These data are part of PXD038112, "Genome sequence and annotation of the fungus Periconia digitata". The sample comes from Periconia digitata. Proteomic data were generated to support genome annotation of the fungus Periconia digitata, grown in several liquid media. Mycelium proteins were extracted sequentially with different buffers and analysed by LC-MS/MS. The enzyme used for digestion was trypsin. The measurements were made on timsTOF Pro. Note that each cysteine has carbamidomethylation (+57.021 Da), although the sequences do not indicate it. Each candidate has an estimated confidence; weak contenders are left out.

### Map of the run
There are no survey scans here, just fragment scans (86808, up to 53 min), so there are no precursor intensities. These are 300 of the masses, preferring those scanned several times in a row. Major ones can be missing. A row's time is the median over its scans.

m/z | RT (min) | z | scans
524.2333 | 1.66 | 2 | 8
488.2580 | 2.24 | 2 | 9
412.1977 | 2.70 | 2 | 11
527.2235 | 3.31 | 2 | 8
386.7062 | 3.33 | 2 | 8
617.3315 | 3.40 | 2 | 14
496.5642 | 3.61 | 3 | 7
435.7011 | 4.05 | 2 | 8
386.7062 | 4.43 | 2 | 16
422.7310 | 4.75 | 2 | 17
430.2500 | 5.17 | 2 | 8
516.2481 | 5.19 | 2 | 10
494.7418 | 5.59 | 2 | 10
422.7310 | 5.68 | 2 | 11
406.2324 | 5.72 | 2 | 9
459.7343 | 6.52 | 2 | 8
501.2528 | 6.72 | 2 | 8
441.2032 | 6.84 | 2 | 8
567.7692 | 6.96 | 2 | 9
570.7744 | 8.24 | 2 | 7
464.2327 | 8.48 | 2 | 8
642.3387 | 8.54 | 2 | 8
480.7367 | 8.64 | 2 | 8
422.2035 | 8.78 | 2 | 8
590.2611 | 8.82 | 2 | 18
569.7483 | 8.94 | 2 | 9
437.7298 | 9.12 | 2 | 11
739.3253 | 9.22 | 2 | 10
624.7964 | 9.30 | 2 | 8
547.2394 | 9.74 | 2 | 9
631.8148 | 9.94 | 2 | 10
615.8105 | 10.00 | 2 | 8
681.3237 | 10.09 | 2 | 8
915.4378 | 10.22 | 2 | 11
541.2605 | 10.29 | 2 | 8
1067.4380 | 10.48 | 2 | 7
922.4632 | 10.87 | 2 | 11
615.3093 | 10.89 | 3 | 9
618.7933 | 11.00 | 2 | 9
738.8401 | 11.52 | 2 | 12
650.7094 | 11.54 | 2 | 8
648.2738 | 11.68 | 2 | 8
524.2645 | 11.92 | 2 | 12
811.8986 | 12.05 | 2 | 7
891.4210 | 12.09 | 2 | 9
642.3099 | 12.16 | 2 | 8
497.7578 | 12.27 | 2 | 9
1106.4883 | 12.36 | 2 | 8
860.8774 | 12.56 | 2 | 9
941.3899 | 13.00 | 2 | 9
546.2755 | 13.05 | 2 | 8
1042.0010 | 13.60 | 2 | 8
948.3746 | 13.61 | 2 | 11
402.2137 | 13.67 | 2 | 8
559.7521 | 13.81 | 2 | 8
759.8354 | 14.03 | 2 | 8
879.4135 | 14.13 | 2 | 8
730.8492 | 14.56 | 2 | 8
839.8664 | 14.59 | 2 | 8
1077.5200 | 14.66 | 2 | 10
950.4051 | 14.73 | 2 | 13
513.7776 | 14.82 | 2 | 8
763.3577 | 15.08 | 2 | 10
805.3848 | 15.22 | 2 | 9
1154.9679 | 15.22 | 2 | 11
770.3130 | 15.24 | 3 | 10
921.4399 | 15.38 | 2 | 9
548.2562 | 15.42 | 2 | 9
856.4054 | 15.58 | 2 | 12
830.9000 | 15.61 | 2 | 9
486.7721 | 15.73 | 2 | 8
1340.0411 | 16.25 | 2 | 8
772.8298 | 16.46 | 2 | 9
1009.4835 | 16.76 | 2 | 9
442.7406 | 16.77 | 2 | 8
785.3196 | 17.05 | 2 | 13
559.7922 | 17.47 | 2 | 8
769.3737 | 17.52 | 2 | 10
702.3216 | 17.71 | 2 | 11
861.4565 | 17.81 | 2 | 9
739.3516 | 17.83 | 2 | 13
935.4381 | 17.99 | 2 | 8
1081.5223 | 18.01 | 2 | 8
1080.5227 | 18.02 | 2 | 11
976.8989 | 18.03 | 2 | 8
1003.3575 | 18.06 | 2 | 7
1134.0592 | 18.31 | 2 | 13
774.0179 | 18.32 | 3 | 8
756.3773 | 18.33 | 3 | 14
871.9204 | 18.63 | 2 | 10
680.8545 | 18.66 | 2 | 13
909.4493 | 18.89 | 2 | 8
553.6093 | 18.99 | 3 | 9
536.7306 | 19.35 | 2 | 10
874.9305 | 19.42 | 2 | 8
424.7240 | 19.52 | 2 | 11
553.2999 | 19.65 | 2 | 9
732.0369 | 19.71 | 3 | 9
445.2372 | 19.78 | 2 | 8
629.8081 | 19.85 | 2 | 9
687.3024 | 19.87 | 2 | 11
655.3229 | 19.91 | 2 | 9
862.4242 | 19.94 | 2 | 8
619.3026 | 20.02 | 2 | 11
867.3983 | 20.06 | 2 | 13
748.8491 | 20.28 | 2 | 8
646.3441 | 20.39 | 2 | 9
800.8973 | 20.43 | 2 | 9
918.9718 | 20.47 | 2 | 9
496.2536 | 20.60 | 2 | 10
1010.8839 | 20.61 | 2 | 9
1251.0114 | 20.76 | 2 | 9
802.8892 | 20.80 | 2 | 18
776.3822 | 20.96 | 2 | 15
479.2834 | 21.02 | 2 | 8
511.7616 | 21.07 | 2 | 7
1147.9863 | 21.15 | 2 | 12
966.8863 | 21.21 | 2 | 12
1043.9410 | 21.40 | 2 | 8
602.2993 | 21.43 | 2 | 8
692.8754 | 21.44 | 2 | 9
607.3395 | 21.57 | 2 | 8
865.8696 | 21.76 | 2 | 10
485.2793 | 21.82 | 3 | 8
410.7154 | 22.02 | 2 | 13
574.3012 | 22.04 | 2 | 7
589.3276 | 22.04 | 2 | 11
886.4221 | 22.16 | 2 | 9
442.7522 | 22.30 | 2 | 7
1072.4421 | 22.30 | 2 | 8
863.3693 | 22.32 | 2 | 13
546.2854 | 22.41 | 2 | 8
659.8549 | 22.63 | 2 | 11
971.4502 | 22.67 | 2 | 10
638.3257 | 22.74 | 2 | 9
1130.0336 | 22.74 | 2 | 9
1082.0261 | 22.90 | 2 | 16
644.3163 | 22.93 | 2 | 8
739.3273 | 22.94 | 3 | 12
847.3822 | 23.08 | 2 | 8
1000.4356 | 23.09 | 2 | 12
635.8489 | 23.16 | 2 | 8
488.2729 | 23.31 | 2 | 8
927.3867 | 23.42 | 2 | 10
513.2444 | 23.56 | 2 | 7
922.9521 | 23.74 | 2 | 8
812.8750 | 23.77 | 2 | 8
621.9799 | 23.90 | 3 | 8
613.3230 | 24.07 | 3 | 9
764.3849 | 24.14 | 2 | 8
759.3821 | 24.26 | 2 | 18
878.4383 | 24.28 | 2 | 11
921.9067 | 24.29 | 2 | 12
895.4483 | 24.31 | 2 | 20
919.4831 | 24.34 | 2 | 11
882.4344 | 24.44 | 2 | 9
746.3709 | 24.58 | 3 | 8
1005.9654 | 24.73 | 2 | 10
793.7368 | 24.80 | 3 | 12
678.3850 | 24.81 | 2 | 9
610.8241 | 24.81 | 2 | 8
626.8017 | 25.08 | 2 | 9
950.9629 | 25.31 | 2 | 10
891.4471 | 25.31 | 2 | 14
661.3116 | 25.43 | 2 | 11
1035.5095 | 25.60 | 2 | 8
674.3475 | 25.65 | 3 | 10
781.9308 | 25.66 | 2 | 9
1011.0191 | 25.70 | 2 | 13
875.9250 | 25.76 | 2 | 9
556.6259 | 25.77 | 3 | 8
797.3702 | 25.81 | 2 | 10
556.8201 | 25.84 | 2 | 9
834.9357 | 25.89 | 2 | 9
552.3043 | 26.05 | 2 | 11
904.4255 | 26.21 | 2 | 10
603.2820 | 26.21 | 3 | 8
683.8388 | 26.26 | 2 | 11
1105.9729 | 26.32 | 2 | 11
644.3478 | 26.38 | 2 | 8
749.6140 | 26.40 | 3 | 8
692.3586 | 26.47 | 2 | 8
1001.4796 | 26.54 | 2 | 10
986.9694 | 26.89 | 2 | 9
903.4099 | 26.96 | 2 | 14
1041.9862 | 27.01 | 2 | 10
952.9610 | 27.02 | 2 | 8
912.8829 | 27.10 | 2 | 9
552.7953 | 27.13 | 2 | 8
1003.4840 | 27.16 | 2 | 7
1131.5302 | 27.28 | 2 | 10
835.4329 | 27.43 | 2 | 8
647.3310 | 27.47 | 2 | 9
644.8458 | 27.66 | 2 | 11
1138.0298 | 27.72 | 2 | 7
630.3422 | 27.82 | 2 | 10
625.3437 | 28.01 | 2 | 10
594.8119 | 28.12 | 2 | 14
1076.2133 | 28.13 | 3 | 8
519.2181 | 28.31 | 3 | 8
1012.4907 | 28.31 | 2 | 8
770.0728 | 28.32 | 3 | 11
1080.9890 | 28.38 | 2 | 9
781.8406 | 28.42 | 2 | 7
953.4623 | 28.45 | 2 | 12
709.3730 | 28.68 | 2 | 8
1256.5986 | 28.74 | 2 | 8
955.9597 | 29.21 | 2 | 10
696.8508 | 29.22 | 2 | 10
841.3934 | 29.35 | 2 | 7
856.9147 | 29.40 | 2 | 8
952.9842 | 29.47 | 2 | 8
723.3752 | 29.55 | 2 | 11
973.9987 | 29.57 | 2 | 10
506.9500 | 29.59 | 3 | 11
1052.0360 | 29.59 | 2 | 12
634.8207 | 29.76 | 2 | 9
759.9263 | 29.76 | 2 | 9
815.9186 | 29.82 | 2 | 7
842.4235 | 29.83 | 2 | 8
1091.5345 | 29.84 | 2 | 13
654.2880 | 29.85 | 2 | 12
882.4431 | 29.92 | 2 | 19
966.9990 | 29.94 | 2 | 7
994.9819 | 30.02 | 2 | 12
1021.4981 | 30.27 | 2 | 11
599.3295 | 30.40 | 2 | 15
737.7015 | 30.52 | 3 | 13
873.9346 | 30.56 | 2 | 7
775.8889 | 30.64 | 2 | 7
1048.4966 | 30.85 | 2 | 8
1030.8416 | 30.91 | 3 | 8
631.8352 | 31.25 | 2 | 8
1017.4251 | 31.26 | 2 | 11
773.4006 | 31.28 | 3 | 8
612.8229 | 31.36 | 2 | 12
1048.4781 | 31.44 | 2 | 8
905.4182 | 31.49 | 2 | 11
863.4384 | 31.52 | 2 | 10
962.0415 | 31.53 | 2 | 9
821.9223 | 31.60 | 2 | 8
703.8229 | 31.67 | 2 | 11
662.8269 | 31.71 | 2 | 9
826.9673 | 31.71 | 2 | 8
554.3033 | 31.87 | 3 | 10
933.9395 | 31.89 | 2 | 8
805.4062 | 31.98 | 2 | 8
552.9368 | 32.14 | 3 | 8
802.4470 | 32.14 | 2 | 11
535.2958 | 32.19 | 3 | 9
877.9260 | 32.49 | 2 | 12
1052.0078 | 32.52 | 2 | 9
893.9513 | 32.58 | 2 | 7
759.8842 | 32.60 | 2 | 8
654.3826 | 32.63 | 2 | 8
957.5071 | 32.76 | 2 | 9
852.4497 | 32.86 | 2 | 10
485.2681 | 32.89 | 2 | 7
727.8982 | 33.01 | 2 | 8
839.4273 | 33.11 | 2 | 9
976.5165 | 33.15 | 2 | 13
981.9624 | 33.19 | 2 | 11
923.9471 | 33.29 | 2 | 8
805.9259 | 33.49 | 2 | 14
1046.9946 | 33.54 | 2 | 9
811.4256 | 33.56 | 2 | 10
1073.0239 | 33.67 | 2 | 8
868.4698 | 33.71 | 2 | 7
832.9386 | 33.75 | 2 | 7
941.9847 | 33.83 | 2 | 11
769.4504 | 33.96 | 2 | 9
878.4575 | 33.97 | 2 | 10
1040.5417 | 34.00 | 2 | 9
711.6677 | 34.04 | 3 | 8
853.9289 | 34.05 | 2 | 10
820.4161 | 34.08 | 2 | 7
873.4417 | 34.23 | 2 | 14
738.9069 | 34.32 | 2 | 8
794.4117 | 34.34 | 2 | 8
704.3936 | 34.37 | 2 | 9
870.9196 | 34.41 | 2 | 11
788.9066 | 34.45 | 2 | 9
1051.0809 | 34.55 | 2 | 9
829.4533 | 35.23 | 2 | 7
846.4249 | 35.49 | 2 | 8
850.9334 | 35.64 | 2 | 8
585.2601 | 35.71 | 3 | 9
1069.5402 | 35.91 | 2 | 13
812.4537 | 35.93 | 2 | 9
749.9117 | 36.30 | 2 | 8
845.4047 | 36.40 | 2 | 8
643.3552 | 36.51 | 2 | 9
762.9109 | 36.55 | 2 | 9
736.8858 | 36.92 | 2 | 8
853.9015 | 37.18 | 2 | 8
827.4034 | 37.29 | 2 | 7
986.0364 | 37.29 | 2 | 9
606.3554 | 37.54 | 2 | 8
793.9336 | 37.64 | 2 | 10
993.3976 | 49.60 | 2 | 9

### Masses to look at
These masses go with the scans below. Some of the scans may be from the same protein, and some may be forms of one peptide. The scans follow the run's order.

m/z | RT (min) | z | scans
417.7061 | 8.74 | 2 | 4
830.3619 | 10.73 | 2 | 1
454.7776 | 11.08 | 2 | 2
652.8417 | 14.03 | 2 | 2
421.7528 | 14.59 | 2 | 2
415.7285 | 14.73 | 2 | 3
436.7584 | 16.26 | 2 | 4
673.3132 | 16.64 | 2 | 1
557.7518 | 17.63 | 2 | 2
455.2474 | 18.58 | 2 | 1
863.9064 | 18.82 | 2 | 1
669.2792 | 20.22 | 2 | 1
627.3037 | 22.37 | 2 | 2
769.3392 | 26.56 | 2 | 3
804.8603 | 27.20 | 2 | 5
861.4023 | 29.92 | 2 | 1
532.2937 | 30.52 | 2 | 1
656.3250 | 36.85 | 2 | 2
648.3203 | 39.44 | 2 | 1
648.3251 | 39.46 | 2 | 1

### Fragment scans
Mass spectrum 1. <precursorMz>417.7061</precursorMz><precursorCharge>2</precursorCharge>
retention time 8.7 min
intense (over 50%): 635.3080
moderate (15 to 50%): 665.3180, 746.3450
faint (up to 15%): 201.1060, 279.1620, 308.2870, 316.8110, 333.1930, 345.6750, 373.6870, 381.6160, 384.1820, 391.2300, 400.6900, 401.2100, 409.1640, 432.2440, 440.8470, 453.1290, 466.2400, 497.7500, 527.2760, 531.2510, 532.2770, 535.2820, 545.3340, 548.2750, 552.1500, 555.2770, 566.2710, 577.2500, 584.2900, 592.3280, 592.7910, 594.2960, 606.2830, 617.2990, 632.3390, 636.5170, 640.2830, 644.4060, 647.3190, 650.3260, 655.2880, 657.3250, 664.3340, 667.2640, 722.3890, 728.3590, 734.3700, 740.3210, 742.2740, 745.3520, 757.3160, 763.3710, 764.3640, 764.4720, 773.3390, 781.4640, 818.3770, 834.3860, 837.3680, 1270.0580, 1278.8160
Assignments: 384.1820 y3-NH3, 401.2100 y3, 531.2510 b5, 548.2750 y4, 617.2990 y5-H2O, 635.3080 y5, 745.3520 y6-H2O, 746.3450 y6-NH3, 763.3710 y6
Best candidate: AQSFPER (0.99)
From: Uncharacterized protein (PDIGIT_LOCUS8243, A0A9W4XRS5)

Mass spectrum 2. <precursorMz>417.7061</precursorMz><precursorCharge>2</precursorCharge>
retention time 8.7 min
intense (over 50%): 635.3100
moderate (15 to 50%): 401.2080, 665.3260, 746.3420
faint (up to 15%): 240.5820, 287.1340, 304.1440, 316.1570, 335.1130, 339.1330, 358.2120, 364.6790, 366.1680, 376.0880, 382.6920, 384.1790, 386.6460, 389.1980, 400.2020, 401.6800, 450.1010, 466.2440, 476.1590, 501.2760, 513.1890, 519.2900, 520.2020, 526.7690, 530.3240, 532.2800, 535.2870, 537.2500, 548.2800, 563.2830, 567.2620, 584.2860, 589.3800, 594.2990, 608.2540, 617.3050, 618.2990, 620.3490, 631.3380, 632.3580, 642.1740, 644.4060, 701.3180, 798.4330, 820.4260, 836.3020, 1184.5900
Same precursor as scan 1 and at about the same time. Recurring here: that scan's y3, y4 and y5.
Assignments: 287.1340 b3, 401.2080 y3, 548.2800 y4, 617.3050 y5-H2O, 618.2990 y5-NH3, 635.3100 y5, 746.3420 y6-NH3
Best candidate: AQSFPER (0.80); else something else (0.20)
From: Uncharacterized protein (PDIGIT_LOCUS8243, A0A9W4XRS5), if the peptide is right

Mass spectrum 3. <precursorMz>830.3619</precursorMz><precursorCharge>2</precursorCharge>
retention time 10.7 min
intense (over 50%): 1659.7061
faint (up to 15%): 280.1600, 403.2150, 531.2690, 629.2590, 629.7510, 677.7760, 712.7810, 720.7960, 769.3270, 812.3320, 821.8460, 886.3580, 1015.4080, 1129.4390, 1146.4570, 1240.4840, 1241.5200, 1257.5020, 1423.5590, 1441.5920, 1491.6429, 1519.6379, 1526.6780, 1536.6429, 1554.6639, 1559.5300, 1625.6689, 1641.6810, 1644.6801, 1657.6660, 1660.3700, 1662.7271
Assignments: 403.2150 y4, 531.2690 y5, 629.2590 b11 2+, 677.7760 b12 2+, 712.7810 b13-NH3 2+, 769.3270 b14-NH3 2+, 821.8460 precursor-NH3 2+, 886.3580 b8, 1015.4080 b9, 1129.4390 b10, 1240.4840 b11-NH3, 1257.5020 b11, 1423.5590 b13-H2O, 1441.5920 b13, 1526.6780 a14, 1536.6429 b14-H2O, 1554.6639 b14, 1659.7061 precursor
Best candidate: NRGEENEGENQPSLS (0.99)
From: Uncharacterized protein (PDIGIT_LOCUS8243, A0A9W4XRS5)

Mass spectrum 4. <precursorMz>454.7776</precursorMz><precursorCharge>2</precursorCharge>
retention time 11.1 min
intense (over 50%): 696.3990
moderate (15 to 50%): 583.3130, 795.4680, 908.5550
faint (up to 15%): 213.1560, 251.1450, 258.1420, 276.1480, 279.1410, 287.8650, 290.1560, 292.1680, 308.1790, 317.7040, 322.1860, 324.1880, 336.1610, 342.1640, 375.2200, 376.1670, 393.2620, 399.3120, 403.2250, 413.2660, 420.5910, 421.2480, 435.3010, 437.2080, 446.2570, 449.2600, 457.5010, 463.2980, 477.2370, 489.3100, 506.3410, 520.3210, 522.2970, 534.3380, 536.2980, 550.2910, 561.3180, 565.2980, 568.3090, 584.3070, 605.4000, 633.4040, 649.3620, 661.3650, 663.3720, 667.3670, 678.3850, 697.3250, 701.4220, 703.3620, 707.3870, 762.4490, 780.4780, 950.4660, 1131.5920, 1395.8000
Assignments: 213.1560 b2, 258.1420 y2-H2O, 276.1480 y2, 292.1680 y5 2+, 322.1860 int LHA, 375.2200 y3, 437.2080 int HAVE, 446.2570 y4, 463.2980 b4, 506.3410 a5, 534.3380 b5, 565.2980 y5-H2O, 583.3130 y5, 633.4040 b6, 678.3850 y6-H2O, 696.3990 y6, 762.4490 b7, 795.4680 y7, 908.5550 precursor
Best candidate: LVLHAVEK (0.99)
From: Uncharacterized protein (PDIGIT_LOCUS10910, A0A9W4UKS9)

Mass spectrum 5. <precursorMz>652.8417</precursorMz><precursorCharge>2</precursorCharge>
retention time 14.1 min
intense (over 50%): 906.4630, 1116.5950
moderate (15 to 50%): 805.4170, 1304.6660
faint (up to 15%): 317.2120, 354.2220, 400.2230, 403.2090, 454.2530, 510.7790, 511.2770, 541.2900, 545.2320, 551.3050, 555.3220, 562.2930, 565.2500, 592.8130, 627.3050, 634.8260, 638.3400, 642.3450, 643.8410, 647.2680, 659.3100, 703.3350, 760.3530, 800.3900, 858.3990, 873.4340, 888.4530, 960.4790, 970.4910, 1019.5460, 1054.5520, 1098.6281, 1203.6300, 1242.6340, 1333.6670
Assignments: 317.2120 y3, 403.2090 y7 2+, 555.3220 y5, 642.3450 y6, 643.8410 precursor-H2O 2+, 805.4170 y7, 888.4530 y8-H2O, 906.4630 y8, 1019.5460 y9, 1116.5950 y10, 1203.6300 y11
Best candidate: TSPITYSTHGLK (0.99)
From: Uncharacterized protein (PDIGIT_LOCUS8243, A0A9W4XRS5)

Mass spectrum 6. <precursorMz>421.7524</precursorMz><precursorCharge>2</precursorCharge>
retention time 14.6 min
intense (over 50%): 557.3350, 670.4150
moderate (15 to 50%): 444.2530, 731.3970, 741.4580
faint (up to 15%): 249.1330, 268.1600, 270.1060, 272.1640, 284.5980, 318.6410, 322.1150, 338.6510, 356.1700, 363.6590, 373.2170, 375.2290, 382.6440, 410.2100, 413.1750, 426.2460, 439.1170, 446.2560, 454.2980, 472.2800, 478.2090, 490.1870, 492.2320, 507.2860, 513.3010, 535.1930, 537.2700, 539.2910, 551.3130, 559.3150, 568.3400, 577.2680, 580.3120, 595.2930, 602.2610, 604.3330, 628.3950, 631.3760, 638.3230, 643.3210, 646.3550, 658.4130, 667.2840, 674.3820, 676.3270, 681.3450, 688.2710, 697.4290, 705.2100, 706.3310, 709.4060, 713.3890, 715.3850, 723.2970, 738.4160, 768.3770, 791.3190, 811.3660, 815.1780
Assignments: 268.1600 b3-H2O, 373.2170 y3, 426.2460 y4-H2O, 444.2530 y4, 557.3350 y5, 670.4150 y6, 741.4580 y7
Best candidate: TAIIATPR (0.90)
From: Uncharacterized protein (PDIGIT_LOCUS10910, A0A9W4UKS9)

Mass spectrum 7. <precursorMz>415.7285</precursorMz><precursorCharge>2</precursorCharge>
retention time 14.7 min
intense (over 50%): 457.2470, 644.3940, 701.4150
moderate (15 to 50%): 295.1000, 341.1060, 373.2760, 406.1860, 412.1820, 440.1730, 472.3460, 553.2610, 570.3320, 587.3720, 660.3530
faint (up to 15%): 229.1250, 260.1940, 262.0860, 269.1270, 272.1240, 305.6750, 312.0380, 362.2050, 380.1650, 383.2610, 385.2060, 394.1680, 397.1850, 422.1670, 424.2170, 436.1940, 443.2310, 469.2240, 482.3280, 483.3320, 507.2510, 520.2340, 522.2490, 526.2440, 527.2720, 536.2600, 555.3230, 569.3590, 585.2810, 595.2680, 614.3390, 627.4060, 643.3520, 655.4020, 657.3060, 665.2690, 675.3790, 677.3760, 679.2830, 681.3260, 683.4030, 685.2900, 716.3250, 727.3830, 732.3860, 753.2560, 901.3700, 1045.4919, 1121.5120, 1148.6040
Assignments: 260.1940 y2, 272.1240 int GDV, 341.1060 b4-H2O, 373.2760 y3, 385.2060 int GDVL, 440.1730 b5-H2O, 472.3460 y4, 553.2610 b6-H2O, 569.3590 y5-H2O, 587.3720 y5, 644.3940 y6, 683.4030 y7-H2O, 701.4150 y7
Best candidate: EGGDVLIK (0.99)
From: Uncharacterized protein (PDIGIT_LOCUS10910, A0A9W4UKS9)

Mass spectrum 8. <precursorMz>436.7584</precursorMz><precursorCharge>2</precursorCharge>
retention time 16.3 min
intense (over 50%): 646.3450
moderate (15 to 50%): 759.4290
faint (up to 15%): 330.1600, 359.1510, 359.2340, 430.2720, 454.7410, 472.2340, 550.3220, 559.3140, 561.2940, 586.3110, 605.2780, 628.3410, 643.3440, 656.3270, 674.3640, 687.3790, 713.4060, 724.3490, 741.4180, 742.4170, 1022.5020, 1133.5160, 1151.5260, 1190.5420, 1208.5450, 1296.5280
Assignments: 330.1600 int LSE, 359.1510 int SEAA, 359.2340 y3, 430.2720 y4, 559.3140 y5, 628.3410 y6-H2O, 646.3450 y6, 741.4180 y7-H2O, 759.4290 y7
Best candidate: ILSEAAIR (0.99)
From: Uncharacterized protein (PDIGIT_LOCUS10910, A0A9W4UKS9)

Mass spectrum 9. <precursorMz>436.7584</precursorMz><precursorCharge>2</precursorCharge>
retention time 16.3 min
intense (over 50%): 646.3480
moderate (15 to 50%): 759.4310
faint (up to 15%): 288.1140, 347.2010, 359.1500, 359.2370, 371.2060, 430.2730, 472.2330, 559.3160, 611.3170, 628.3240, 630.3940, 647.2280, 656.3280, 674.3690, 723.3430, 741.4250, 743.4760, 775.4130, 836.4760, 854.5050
The same precursor as scan 8 and at about the same time. Recurring here: scan 8's y3, y4, y5, y6 and y7.
Assignments: 359.2370 y3, 430.2730 y4, 559.3160 y5, 646.3480 y6, 741.4250 y7-H2O, 759.4310 y7
Best candidate: ILSEAAIR (0.99)
From: Uncharacterized protein (PDIGIT_LOCUS10910, A0A9W4UKS9)

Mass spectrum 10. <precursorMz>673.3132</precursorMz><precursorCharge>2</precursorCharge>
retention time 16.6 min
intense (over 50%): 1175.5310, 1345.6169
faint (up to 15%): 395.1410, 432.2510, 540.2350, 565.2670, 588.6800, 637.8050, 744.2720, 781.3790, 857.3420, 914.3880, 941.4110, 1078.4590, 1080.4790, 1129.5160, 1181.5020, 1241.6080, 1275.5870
Assignments: 432.2510 y4, 637.8050 y11 2+, 744.2720 int PHCSFD, 781.3790 y7, 914.3880 b8, 941.4110 y8, 1078.4590 y9, 1175.5310 y10
Best candidate: AVPHCSFDLGSR (0.99)
From: Uncharacterized protein (PDIGIT_LOCUS8243, A0A9W4XRS5)

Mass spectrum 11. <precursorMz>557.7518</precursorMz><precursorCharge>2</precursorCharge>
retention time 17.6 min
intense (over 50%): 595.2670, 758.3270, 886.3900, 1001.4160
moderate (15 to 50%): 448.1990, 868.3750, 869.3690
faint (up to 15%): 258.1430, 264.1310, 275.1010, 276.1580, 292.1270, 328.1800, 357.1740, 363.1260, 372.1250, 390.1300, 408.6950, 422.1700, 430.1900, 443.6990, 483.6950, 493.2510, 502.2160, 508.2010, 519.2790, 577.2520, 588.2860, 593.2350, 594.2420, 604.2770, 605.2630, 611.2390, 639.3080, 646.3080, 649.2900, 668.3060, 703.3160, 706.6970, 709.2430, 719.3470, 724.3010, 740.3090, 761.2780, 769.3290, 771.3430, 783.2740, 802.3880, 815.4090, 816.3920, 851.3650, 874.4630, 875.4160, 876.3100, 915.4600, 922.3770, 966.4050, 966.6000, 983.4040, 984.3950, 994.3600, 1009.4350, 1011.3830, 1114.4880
Assignments: 258.1430 y2-H2O, 264.1310 int QY-CO, 276.1580 y2, 292.1270 int QY, 357.1740 b3, 430.1900 y4-H2O, 443.6990 y7 2+, 448.1990 y4, 577.2520 y5-H2O, 595.2670 y5, 649.2900 b5-H2O, 740.3090 y6-H2O, 758.3270 y6, 868.3750 y7-H2O, 869.3690 y7-NH3, 886.3900 y7, 983.4040 y8-H2O, 984.3950 y8-NH3, 1001.4160 y8
Best candidate: LDQYFGDEK (0.99)
From: Uncharacterized protein (PDIGIT_LOCUS8243, A0A9W4XRS5)

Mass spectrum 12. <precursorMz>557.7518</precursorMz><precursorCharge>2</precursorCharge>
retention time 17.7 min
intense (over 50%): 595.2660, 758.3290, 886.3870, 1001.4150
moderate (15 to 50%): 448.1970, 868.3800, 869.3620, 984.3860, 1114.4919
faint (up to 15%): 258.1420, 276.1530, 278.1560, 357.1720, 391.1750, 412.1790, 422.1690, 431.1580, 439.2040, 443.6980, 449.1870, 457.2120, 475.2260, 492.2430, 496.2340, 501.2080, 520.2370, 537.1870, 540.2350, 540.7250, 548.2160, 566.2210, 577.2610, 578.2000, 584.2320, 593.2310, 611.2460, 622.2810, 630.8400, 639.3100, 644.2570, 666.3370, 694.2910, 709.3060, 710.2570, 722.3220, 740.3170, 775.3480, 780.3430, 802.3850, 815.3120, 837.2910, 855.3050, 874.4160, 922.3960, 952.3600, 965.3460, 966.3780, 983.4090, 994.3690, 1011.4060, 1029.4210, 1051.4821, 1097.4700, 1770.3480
Same precursor as scan 11 and at about the same time. The peaks in common include that scan's b3, y2, y4, y5, y6, y7, y7 2+ and y8.
Assignments: 258.1420 y2-H2O, 276.1530 y2, 357.1720 b3, 391.1750 y3, 443.6980 y7 2+, 448.1970 y4, 492.2430 a4, 501.2080 y8 2+, 520.2370 b4, 577.2610 y5-H2O, 595.2660 y5, 740.3170 y6-H2O, 758.3290 y6, 868.3800 y7-H2O, 869.3620 y7-NH3, 886.3870 y7, 983.4090 y8-H2O, 984.3860 y8-NH3, 1001.4150 y8, 1114.4919 precursor
Best candidate: LDQYFGDEK (0.99)
From: Uncharacterized protein (PDIGIT_LOCUS8243, A0A9W4XRS5)

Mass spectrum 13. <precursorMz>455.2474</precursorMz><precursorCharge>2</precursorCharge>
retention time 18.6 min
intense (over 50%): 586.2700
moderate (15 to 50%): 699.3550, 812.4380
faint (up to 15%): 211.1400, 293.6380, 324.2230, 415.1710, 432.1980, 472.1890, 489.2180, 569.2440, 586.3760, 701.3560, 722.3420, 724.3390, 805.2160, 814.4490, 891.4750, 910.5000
Assignments: 211.1400 b2, 293.6380 y5 2+, 324.2230 b3, 415.1710 y3-NH3, 432.1980 y3, 472.1890 y4-NH3, 489.2180 y4, 569.2440 y5-NH3, 586.2700 y5, 699.3550 y6, 812.4380 y7
Best candidate: PLLPGPCR (0.99)
From: Uncharacterized protein (PDIGIT_LOCUS8243, A0A9W4XRS5)

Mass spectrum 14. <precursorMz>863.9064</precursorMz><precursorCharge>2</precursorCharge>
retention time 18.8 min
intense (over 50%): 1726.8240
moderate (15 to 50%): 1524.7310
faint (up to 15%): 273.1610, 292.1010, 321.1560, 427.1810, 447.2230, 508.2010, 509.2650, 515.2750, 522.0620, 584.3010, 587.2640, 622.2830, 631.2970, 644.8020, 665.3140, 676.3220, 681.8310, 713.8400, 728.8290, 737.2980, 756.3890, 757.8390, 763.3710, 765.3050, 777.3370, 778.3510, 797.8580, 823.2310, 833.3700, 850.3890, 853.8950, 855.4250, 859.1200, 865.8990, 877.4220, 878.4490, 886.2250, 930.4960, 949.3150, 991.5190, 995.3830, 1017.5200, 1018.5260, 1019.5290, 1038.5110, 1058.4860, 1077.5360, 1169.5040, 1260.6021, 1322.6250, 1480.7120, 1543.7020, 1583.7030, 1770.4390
Assignments: none made
Best candidate: none found

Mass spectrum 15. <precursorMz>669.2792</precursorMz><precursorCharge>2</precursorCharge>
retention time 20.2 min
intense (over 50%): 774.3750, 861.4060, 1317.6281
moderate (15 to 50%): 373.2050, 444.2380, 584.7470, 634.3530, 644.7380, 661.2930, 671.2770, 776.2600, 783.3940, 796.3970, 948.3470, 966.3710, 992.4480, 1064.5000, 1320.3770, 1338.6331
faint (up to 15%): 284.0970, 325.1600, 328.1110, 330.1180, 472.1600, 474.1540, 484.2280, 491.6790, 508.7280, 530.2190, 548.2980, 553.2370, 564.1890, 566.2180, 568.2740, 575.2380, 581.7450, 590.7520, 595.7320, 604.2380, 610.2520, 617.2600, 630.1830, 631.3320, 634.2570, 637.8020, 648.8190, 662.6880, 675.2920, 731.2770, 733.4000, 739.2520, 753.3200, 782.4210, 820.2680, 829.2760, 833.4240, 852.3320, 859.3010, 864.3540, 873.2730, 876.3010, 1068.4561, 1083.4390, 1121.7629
Assignments: 328.1110 b3-H2O, 373.2050 y3, 444.2380 y4, 564.1890 b5, 774.3750 y7, 861.4060 y8, 876.3010 b8-H2O, 992.4480 y9
Best candidate: DTEMSGSWAPEK (0.85); else something else (0.15)
From: Uncharacterized protein (PDIGIT_LOCUS8243, A0A9W4XRS5)

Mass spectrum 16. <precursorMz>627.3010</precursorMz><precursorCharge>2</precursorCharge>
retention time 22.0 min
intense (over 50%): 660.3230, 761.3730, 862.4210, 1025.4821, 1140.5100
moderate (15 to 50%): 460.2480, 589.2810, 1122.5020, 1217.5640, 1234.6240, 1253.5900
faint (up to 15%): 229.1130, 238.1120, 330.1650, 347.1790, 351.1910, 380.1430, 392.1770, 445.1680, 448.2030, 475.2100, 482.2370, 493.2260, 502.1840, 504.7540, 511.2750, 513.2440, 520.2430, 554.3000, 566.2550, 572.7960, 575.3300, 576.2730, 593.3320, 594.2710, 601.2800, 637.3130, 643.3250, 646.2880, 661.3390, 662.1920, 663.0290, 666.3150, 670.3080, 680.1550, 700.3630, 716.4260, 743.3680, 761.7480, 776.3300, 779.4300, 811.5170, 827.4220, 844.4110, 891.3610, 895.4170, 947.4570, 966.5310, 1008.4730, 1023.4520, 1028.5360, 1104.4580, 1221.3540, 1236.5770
Assignments: 380.1430 int DYT, 392.1770 b3, 460.2480 y4, 475.2100 b4-H2O, 493.2260 b4, 513.2440 y9 2+, 594.2710 b5, 660.3230 y6, 743.3680 y7-H2O, 761.3730 y7, 844.4110 y8-H2O, 862.4210 y8, 1025.4821 y9, 1122.5020 y10-H2O, 1140.5100 y10, 1253.5900 precursor
Best candidate: IDYTTAELDGR (0.99)
From: Uncharacterized protein (PDIGIT_LOCUS8243, A0A9W4XRS5)

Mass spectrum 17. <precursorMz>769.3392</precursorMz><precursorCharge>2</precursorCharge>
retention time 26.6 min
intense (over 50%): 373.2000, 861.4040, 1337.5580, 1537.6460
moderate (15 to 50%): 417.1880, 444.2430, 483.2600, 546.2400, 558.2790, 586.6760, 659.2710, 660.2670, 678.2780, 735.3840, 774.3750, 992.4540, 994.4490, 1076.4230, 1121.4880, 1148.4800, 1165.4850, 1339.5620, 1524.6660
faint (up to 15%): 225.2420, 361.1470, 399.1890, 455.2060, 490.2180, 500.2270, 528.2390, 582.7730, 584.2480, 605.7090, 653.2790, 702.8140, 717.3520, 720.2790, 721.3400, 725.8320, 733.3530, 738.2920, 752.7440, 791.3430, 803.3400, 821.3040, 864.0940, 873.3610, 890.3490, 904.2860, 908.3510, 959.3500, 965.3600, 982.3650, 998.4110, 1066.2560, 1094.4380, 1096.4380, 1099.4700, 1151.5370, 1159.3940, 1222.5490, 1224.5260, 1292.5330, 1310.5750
Compared with scan 15, this peptide measures about 200.12 Da heavier. Recurring here: that scan's y4, y7, y8 and y9.
Assignments: 399.1890 b4-H2O, 444.2430 y4, 546.2400 b5, 659.2710 b6-H2O, 717.3520 y6, 725.8320 y13 2+, 774.3750 y7, 861.4040 y8, 890.3490 b9-H2O, 908.3510 b9, 992.4540 y9, 1076.4230 b10-H2O, 1094.4380 b10, 1121.4880 y10, 1165.4850 b11, 1222.5490 y11, 1337.5580 y12
Best candidate: SLDTEMSGSWAPEK (0.99)
From: Uncharacterized protein (PDIGIT_LOCUS8243, A0A9W4XRS5)

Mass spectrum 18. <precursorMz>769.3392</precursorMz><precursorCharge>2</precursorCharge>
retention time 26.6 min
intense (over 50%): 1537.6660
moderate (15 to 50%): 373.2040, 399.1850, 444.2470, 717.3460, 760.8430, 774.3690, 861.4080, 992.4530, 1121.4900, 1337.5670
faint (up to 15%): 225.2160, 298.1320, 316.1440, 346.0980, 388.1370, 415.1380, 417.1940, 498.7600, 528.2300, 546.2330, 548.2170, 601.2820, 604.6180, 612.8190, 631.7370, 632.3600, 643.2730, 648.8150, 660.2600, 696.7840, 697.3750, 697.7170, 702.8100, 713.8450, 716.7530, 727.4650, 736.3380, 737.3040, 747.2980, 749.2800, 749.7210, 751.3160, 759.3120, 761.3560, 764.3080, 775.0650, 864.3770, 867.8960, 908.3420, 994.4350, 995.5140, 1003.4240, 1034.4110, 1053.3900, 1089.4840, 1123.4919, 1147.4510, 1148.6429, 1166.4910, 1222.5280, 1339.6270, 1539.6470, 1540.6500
Same precursor as scan 17 and at about the same time. Recurring here: that scan's y4, y6, y7, y8, y9, y10, y11 and y12.
Assignments: 298.1320 b3-H2O, 316.1440 b3, 373.2040 y3, 399.1850 b4-H2O, 417.1940 b4, 444.2470 y4, 528.2300 b5-H2O, 546.2330 b5, 717.3460 y6, 760.8430 precursor-NH3 2+, 764.3080 b7, 774.3690 y7, 861.4080 y8, 908.3420 b9, 992.4530 y9, 1121.4900 y10, 1147.4510 b11-H2O, 1222.5280 y11, 1337.5670 y12, 1537.6660 precursor
Best candidate: SLDTEMSGSWAPEK (0.99)
From: Uncharacterized protein (PDIGIT_LOCUS8243, A0A9W4XRS5)

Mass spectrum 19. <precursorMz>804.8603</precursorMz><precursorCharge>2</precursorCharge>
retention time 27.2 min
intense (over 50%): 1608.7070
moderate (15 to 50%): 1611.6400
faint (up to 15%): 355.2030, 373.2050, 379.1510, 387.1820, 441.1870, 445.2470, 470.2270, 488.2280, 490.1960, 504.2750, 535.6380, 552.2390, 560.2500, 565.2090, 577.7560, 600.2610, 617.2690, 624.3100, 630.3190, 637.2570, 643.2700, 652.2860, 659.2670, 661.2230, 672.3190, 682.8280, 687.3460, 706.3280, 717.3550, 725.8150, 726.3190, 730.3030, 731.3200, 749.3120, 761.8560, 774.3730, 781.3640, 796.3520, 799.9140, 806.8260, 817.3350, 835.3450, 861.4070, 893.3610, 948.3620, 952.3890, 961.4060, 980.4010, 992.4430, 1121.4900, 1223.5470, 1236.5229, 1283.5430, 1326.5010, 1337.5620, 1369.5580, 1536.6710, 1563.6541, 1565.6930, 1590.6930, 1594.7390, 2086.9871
Relative to scan 17, this peptide measures about 71.04 Da heavier. Shared peaks include scan 17's y6, y7, y8, y9, y10, y12 and y13 2+. Shifted by that mass: that scan's b5 to 617.2690 (b6 here), b11 to 1236.5229 (b12 here).
Assignments: 355.2030 y3-H2O, 373.2050 y3, 387.1820 b4, 470.2270 b5-H2O, 488.2280 b5, 552.2390 y10-H2O 2+, 617.2690 b6, 630.3190 y5, 717.3550 y6, 725.8150 y13 2+, 730.3030 b7-H2O, 774.3730 y7, 796.3520 precursor-NH3 2+, 817.3350 b8-H2O, 835.3450 b8, 861.4070 y8, 992.4430 y9, 1121.4900 y10, 1236.5229 b12, 1337.5620 y12, 1608.7070 precursor
Best candidate: ASLDTEMSGSWAPEK (0.99)
From: Uncharacterized protein (PDIGIT_LOCUS8243, A0A9W4XRS5)

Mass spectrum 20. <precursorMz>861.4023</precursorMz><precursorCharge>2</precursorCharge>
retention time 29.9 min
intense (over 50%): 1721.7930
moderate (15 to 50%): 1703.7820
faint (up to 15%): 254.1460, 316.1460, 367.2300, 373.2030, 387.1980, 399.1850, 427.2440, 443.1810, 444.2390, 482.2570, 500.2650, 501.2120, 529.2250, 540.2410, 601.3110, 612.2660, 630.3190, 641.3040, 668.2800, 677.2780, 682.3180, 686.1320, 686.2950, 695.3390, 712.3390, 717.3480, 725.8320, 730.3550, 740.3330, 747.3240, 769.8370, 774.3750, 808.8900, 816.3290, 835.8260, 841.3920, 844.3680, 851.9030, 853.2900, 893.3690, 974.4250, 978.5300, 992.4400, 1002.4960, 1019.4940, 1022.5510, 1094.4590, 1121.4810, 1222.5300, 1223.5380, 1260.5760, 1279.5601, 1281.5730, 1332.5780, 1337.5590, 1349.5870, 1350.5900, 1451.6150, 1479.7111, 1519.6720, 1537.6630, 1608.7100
Against scan 19, the neutral mass is about 113.08 Da heavier. The peaks in common include scan 19's y3, y5, y6, y7, y9, y10, y12 and y13 2+. Moved by the same mass: that scan's b4 to 500.2650 (b5 here), b5 to 601.3110 (b6 here), b6 to 730.3550 (b7 here), b12 to 1349.5870 (b13 here).
Assignments: 254.1460 b3-H2O, 316.1460 int SLD, 367.2300 b4-H2O, 373.2030 y3, 444.2390 y4, 482.2570 b5-H2O, 500.2650 b5, 601.3110 b6, 630.3190 y5, 712.3390 b7-H2O, 717.3480 y6, 725.8320 y13 2+, 730.3550 b7, 774.3750 y7, 844.3680 y8-NH3, 974.4250 y9-H2O, 992.4400 y9, 1121.4810 y10, 1222.5300 y11, 1337.5590 y12, 1349.5870 b13, 1350.5900 b13 13C, 1519.6720 y14-H2O, 1537.6630 y14, 1608.7100 y15, 1721.7930 precursor
Best candidate: IASLDTEMSGSWAPEK (0.99)
From: Uncharacterized protein (PDIGIT_LOCUS8243, A0A9W4XRS5)

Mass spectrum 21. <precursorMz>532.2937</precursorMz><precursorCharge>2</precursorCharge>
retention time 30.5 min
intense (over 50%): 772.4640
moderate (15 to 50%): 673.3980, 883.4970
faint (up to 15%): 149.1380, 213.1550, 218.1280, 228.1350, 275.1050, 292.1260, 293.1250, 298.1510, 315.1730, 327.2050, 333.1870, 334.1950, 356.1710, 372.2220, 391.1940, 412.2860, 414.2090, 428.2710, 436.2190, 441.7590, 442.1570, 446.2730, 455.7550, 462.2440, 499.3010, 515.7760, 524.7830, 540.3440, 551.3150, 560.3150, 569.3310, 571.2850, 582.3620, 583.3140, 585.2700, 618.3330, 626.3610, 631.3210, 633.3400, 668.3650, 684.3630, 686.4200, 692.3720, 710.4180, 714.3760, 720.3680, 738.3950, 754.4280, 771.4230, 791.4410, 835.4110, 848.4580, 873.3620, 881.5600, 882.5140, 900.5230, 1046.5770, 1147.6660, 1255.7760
Assignments: 292.1260 b2, 333.1870 y2, 391.1940 b3, 414.2090 int NIW, 446.2730 y3, 560.3150 y4, 673.3980 y5, 714.3760 b6-NH3, 772.4640 y6, 883.4970 y7-NH3, 900.5230 y7
Best candidate: YQVINIWK (0.99)
From: Uncharacterized protein (PDIGIT_LOCUS8243, A0A9W4XRS5)

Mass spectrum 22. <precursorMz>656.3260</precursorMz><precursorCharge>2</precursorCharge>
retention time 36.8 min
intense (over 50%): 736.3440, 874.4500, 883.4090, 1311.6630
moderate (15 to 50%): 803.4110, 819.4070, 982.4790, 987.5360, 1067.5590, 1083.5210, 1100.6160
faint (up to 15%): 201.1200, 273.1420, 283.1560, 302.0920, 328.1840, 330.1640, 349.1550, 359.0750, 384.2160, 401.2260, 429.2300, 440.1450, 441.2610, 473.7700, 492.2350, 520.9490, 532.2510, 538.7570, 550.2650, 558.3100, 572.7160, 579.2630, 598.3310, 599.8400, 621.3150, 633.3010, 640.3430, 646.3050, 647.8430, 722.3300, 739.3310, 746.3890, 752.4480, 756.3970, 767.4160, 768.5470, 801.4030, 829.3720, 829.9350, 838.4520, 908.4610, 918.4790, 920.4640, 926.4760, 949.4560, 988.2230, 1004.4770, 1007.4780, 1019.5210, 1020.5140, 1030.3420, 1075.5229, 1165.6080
Assignments: 201.1200 a2, 330.1640 b3, 429.2300 b4, 621.3150 y4, 736.3440 y5, 819.4070 y6-CH4SO, 883.4090 y6, 918.4790 y7-CH4SO, 982.4790 y7, 1019.5210 y8-CH4SO, 1083.5210 y8
Best candidate: EVTVFDWM[+15.9949]LR (0.90)
From: Uncharacterized protein (PDIGIT_LOCUS8243, A0A9W4XRS5)

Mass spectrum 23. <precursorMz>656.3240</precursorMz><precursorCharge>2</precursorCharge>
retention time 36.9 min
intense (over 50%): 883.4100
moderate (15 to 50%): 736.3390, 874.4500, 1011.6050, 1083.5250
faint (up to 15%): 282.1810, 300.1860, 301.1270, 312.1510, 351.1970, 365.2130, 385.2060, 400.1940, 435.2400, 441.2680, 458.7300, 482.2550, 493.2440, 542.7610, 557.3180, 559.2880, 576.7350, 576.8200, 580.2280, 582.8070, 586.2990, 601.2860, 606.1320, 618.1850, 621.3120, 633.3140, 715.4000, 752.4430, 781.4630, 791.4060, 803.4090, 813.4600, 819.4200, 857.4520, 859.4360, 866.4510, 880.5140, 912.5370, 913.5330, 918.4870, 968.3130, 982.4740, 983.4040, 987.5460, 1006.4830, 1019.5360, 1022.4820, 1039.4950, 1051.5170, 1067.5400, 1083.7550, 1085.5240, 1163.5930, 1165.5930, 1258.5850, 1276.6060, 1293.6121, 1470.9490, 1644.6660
Same precursor as scan 22 and at about the same time. Recurring here: that scan's y4, y5, y6, y7 and y8.
Assignments: 312.1510 b3-H2O, 435.2400 y3, 557.3180 y4-CH4SO, 621.3120 y4, 736.3390 y5, 883.4100 y6, 982.4740 y7, 1083.5250 y8
Best candidate: EVTVFDWM[+15.9949]LR (0.99)
From: Uncharacterized protein (PDIGIT_LOCUS8243, A0A9W4XRS5)

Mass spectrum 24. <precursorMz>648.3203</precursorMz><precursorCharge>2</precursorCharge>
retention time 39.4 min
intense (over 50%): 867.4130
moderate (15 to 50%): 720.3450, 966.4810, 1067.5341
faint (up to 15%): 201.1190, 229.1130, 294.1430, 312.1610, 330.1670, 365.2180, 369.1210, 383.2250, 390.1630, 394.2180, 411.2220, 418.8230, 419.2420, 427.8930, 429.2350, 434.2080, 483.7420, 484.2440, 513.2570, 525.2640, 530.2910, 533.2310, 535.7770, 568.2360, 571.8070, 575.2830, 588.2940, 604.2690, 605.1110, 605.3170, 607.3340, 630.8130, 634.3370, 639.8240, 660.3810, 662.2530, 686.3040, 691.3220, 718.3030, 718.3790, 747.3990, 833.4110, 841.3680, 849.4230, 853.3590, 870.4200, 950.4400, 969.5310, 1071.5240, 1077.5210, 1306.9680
Against scan 23, this peptide measures about 16.01 Da lighter. Shifted by that mass: that scan's y3 to 419.2420, y4 to 605.3170, y5 to 720.3450, y6 to 867.4130, y7 to 966.4810.
Assignments: 201.1190 a2, 229.1130 b2, 312.1610 b3-H2O, 330.1670 b3, 411.2220 b4-H2O, 419.2420 y3, 429.2350 b4, 434.2080 y6 2+, 483.7420 y7 2+, 525.2640 y8-H2O 2+, 575.2830 y9-NH3 2+, 588.2940 y4-NH3, 605.3170 y4, 639.8240 precursor-NH3 2+, 691.3220 b6, 720.3450 y5, 849.4230 y6-H2O, 867.4130 y6, 966.4810 y7, 1067.5341 y8
Best candidate: EVTVFDWMLR (0.99)
From: Uncharacterized protein (PDIGIT_LOCUS8243, A0A9W4XRS5)

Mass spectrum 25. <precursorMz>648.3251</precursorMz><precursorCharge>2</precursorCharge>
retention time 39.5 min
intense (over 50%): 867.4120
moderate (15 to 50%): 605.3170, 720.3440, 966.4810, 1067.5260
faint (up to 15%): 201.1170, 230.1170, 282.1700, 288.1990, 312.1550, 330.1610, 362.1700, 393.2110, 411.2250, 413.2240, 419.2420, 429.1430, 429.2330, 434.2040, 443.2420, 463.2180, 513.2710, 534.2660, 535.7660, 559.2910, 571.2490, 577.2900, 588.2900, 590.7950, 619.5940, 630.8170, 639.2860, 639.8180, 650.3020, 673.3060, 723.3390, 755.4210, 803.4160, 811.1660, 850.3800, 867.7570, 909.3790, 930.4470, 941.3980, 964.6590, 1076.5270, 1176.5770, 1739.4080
The same precursor as scan 24 and at about the same time. The peaks in common include that scan's b4, y3, y4, y5, y6, y6 2+, y7 and y8.
Assignments: 288.1990 y2, 312.1550 b3-H2O, 330.1610 b3, 362.1700 int VFD, 411.2250 b4-H2O, 419.2420 y3, 429.2330 b4, 434.2040 y6 2+, 463.2180 int TVFD, 534.2660 y8 2+, 588.2900 y4-NH3, 605.3170 y4, 673.3060 b6-H2O, 720.3440 y5, 850.3800 y6-NH3, 867.4120 y6, 966.4810 y7, 1067.5260 y8
Best candidate: EVTVFDWMLR (0.99)
From: Uncharacterized protein (PDIGIT_LOCUS8243, A0A9W4XRS5)

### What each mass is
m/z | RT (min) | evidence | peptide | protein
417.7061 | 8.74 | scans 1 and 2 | AQSFPER | Uncharacterized protein (A0A9W4XRS5)
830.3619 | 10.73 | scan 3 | NRGEENEGENQPSLS | Uncharacterized protein (A0A9W4XRS5)
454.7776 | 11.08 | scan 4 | LVLHAVEK | Uncharacterized protein (A0A9W4UKS9)
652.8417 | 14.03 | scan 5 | TSPITYSTHGLK | Uncharacterized protein (A0A9W4XRS5)
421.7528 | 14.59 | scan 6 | TAIIATPR | Uncharacterized protein (A0A9W4UKS9)
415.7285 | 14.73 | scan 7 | EGGDVLIK | Uncharacterized protein (A0A9W4UKS9)
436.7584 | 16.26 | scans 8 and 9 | ILSEAAIR | Uncharacterized protein (A0A9W4UKS9)
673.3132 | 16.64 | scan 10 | AVPHCSFDLGSR | Uncharacterized protein (A0A9W4XRS5)
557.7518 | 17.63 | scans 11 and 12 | LDQYFGDEK | Uncharacterized protein (A0A9W4XRS5)
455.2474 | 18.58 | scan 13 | PLLPGPCR | Uncharacterized protein (A0A9W4XRS5)
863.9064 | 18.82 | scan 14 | unknown | -
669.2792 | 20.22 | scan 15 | DTEMSGSWAPEK | Uncharacterized protein (A0A9W4XRS5)
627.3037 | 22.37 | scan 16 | IDYTTAELDGR | Uncharacterized protein (A0A9W4XRS5)
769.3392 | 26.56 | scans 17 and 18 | SLDTEMSGSWAPEK | Uncharacterized protein (A0A9W4XRS5)
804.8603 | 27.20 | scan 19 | ASLDTEMSGSWAPEK | Uncharacterized protein (A0A9W4XRS5)
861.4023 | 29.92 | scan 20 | IASLDTEMSGSWAPEK | Uncharacterized protein (A0A9W4XRS5)
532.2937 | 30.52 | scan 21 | YQVINIWK | Uncharacterized protein (A0A9W4XRS5)
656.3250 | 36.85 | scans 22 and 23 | EVTVFDWM[+15.9949]LR | Uncharacterized protein (A0A9W4XRS5)
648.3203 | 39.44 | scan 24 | EVTVFDWMLR | Uncharacterized protein (A0A9W4XRS5)
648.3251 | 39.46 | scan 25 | EVTVFDWMLR | Uncharacterized protein (A0A9W4XRS5)

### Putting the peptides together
- Scans 1, 3, 5, 10, 11, 12, 13, 15, 16, 17, 18, 19, 20, 21, 22, 23, 24 and 25: 13 peptides of Uncharacterized protein (PDIGIT_LOCUS8243, A0A9W4XRS5). These scans cover residues 73-100, 127-136, 139-160, 163-182, 190-205 and 274-285 of its 302 residues. Scan 2 may belong here too.
- Scans 4, 6, 7, 8 and 9: 4 peptides of Uncharacterized protein (PDIGIT_LOCUS10910, A0A9W4UKS9). These scans cover residues 326-333, 452-467 and 517-524 of its 571 residues.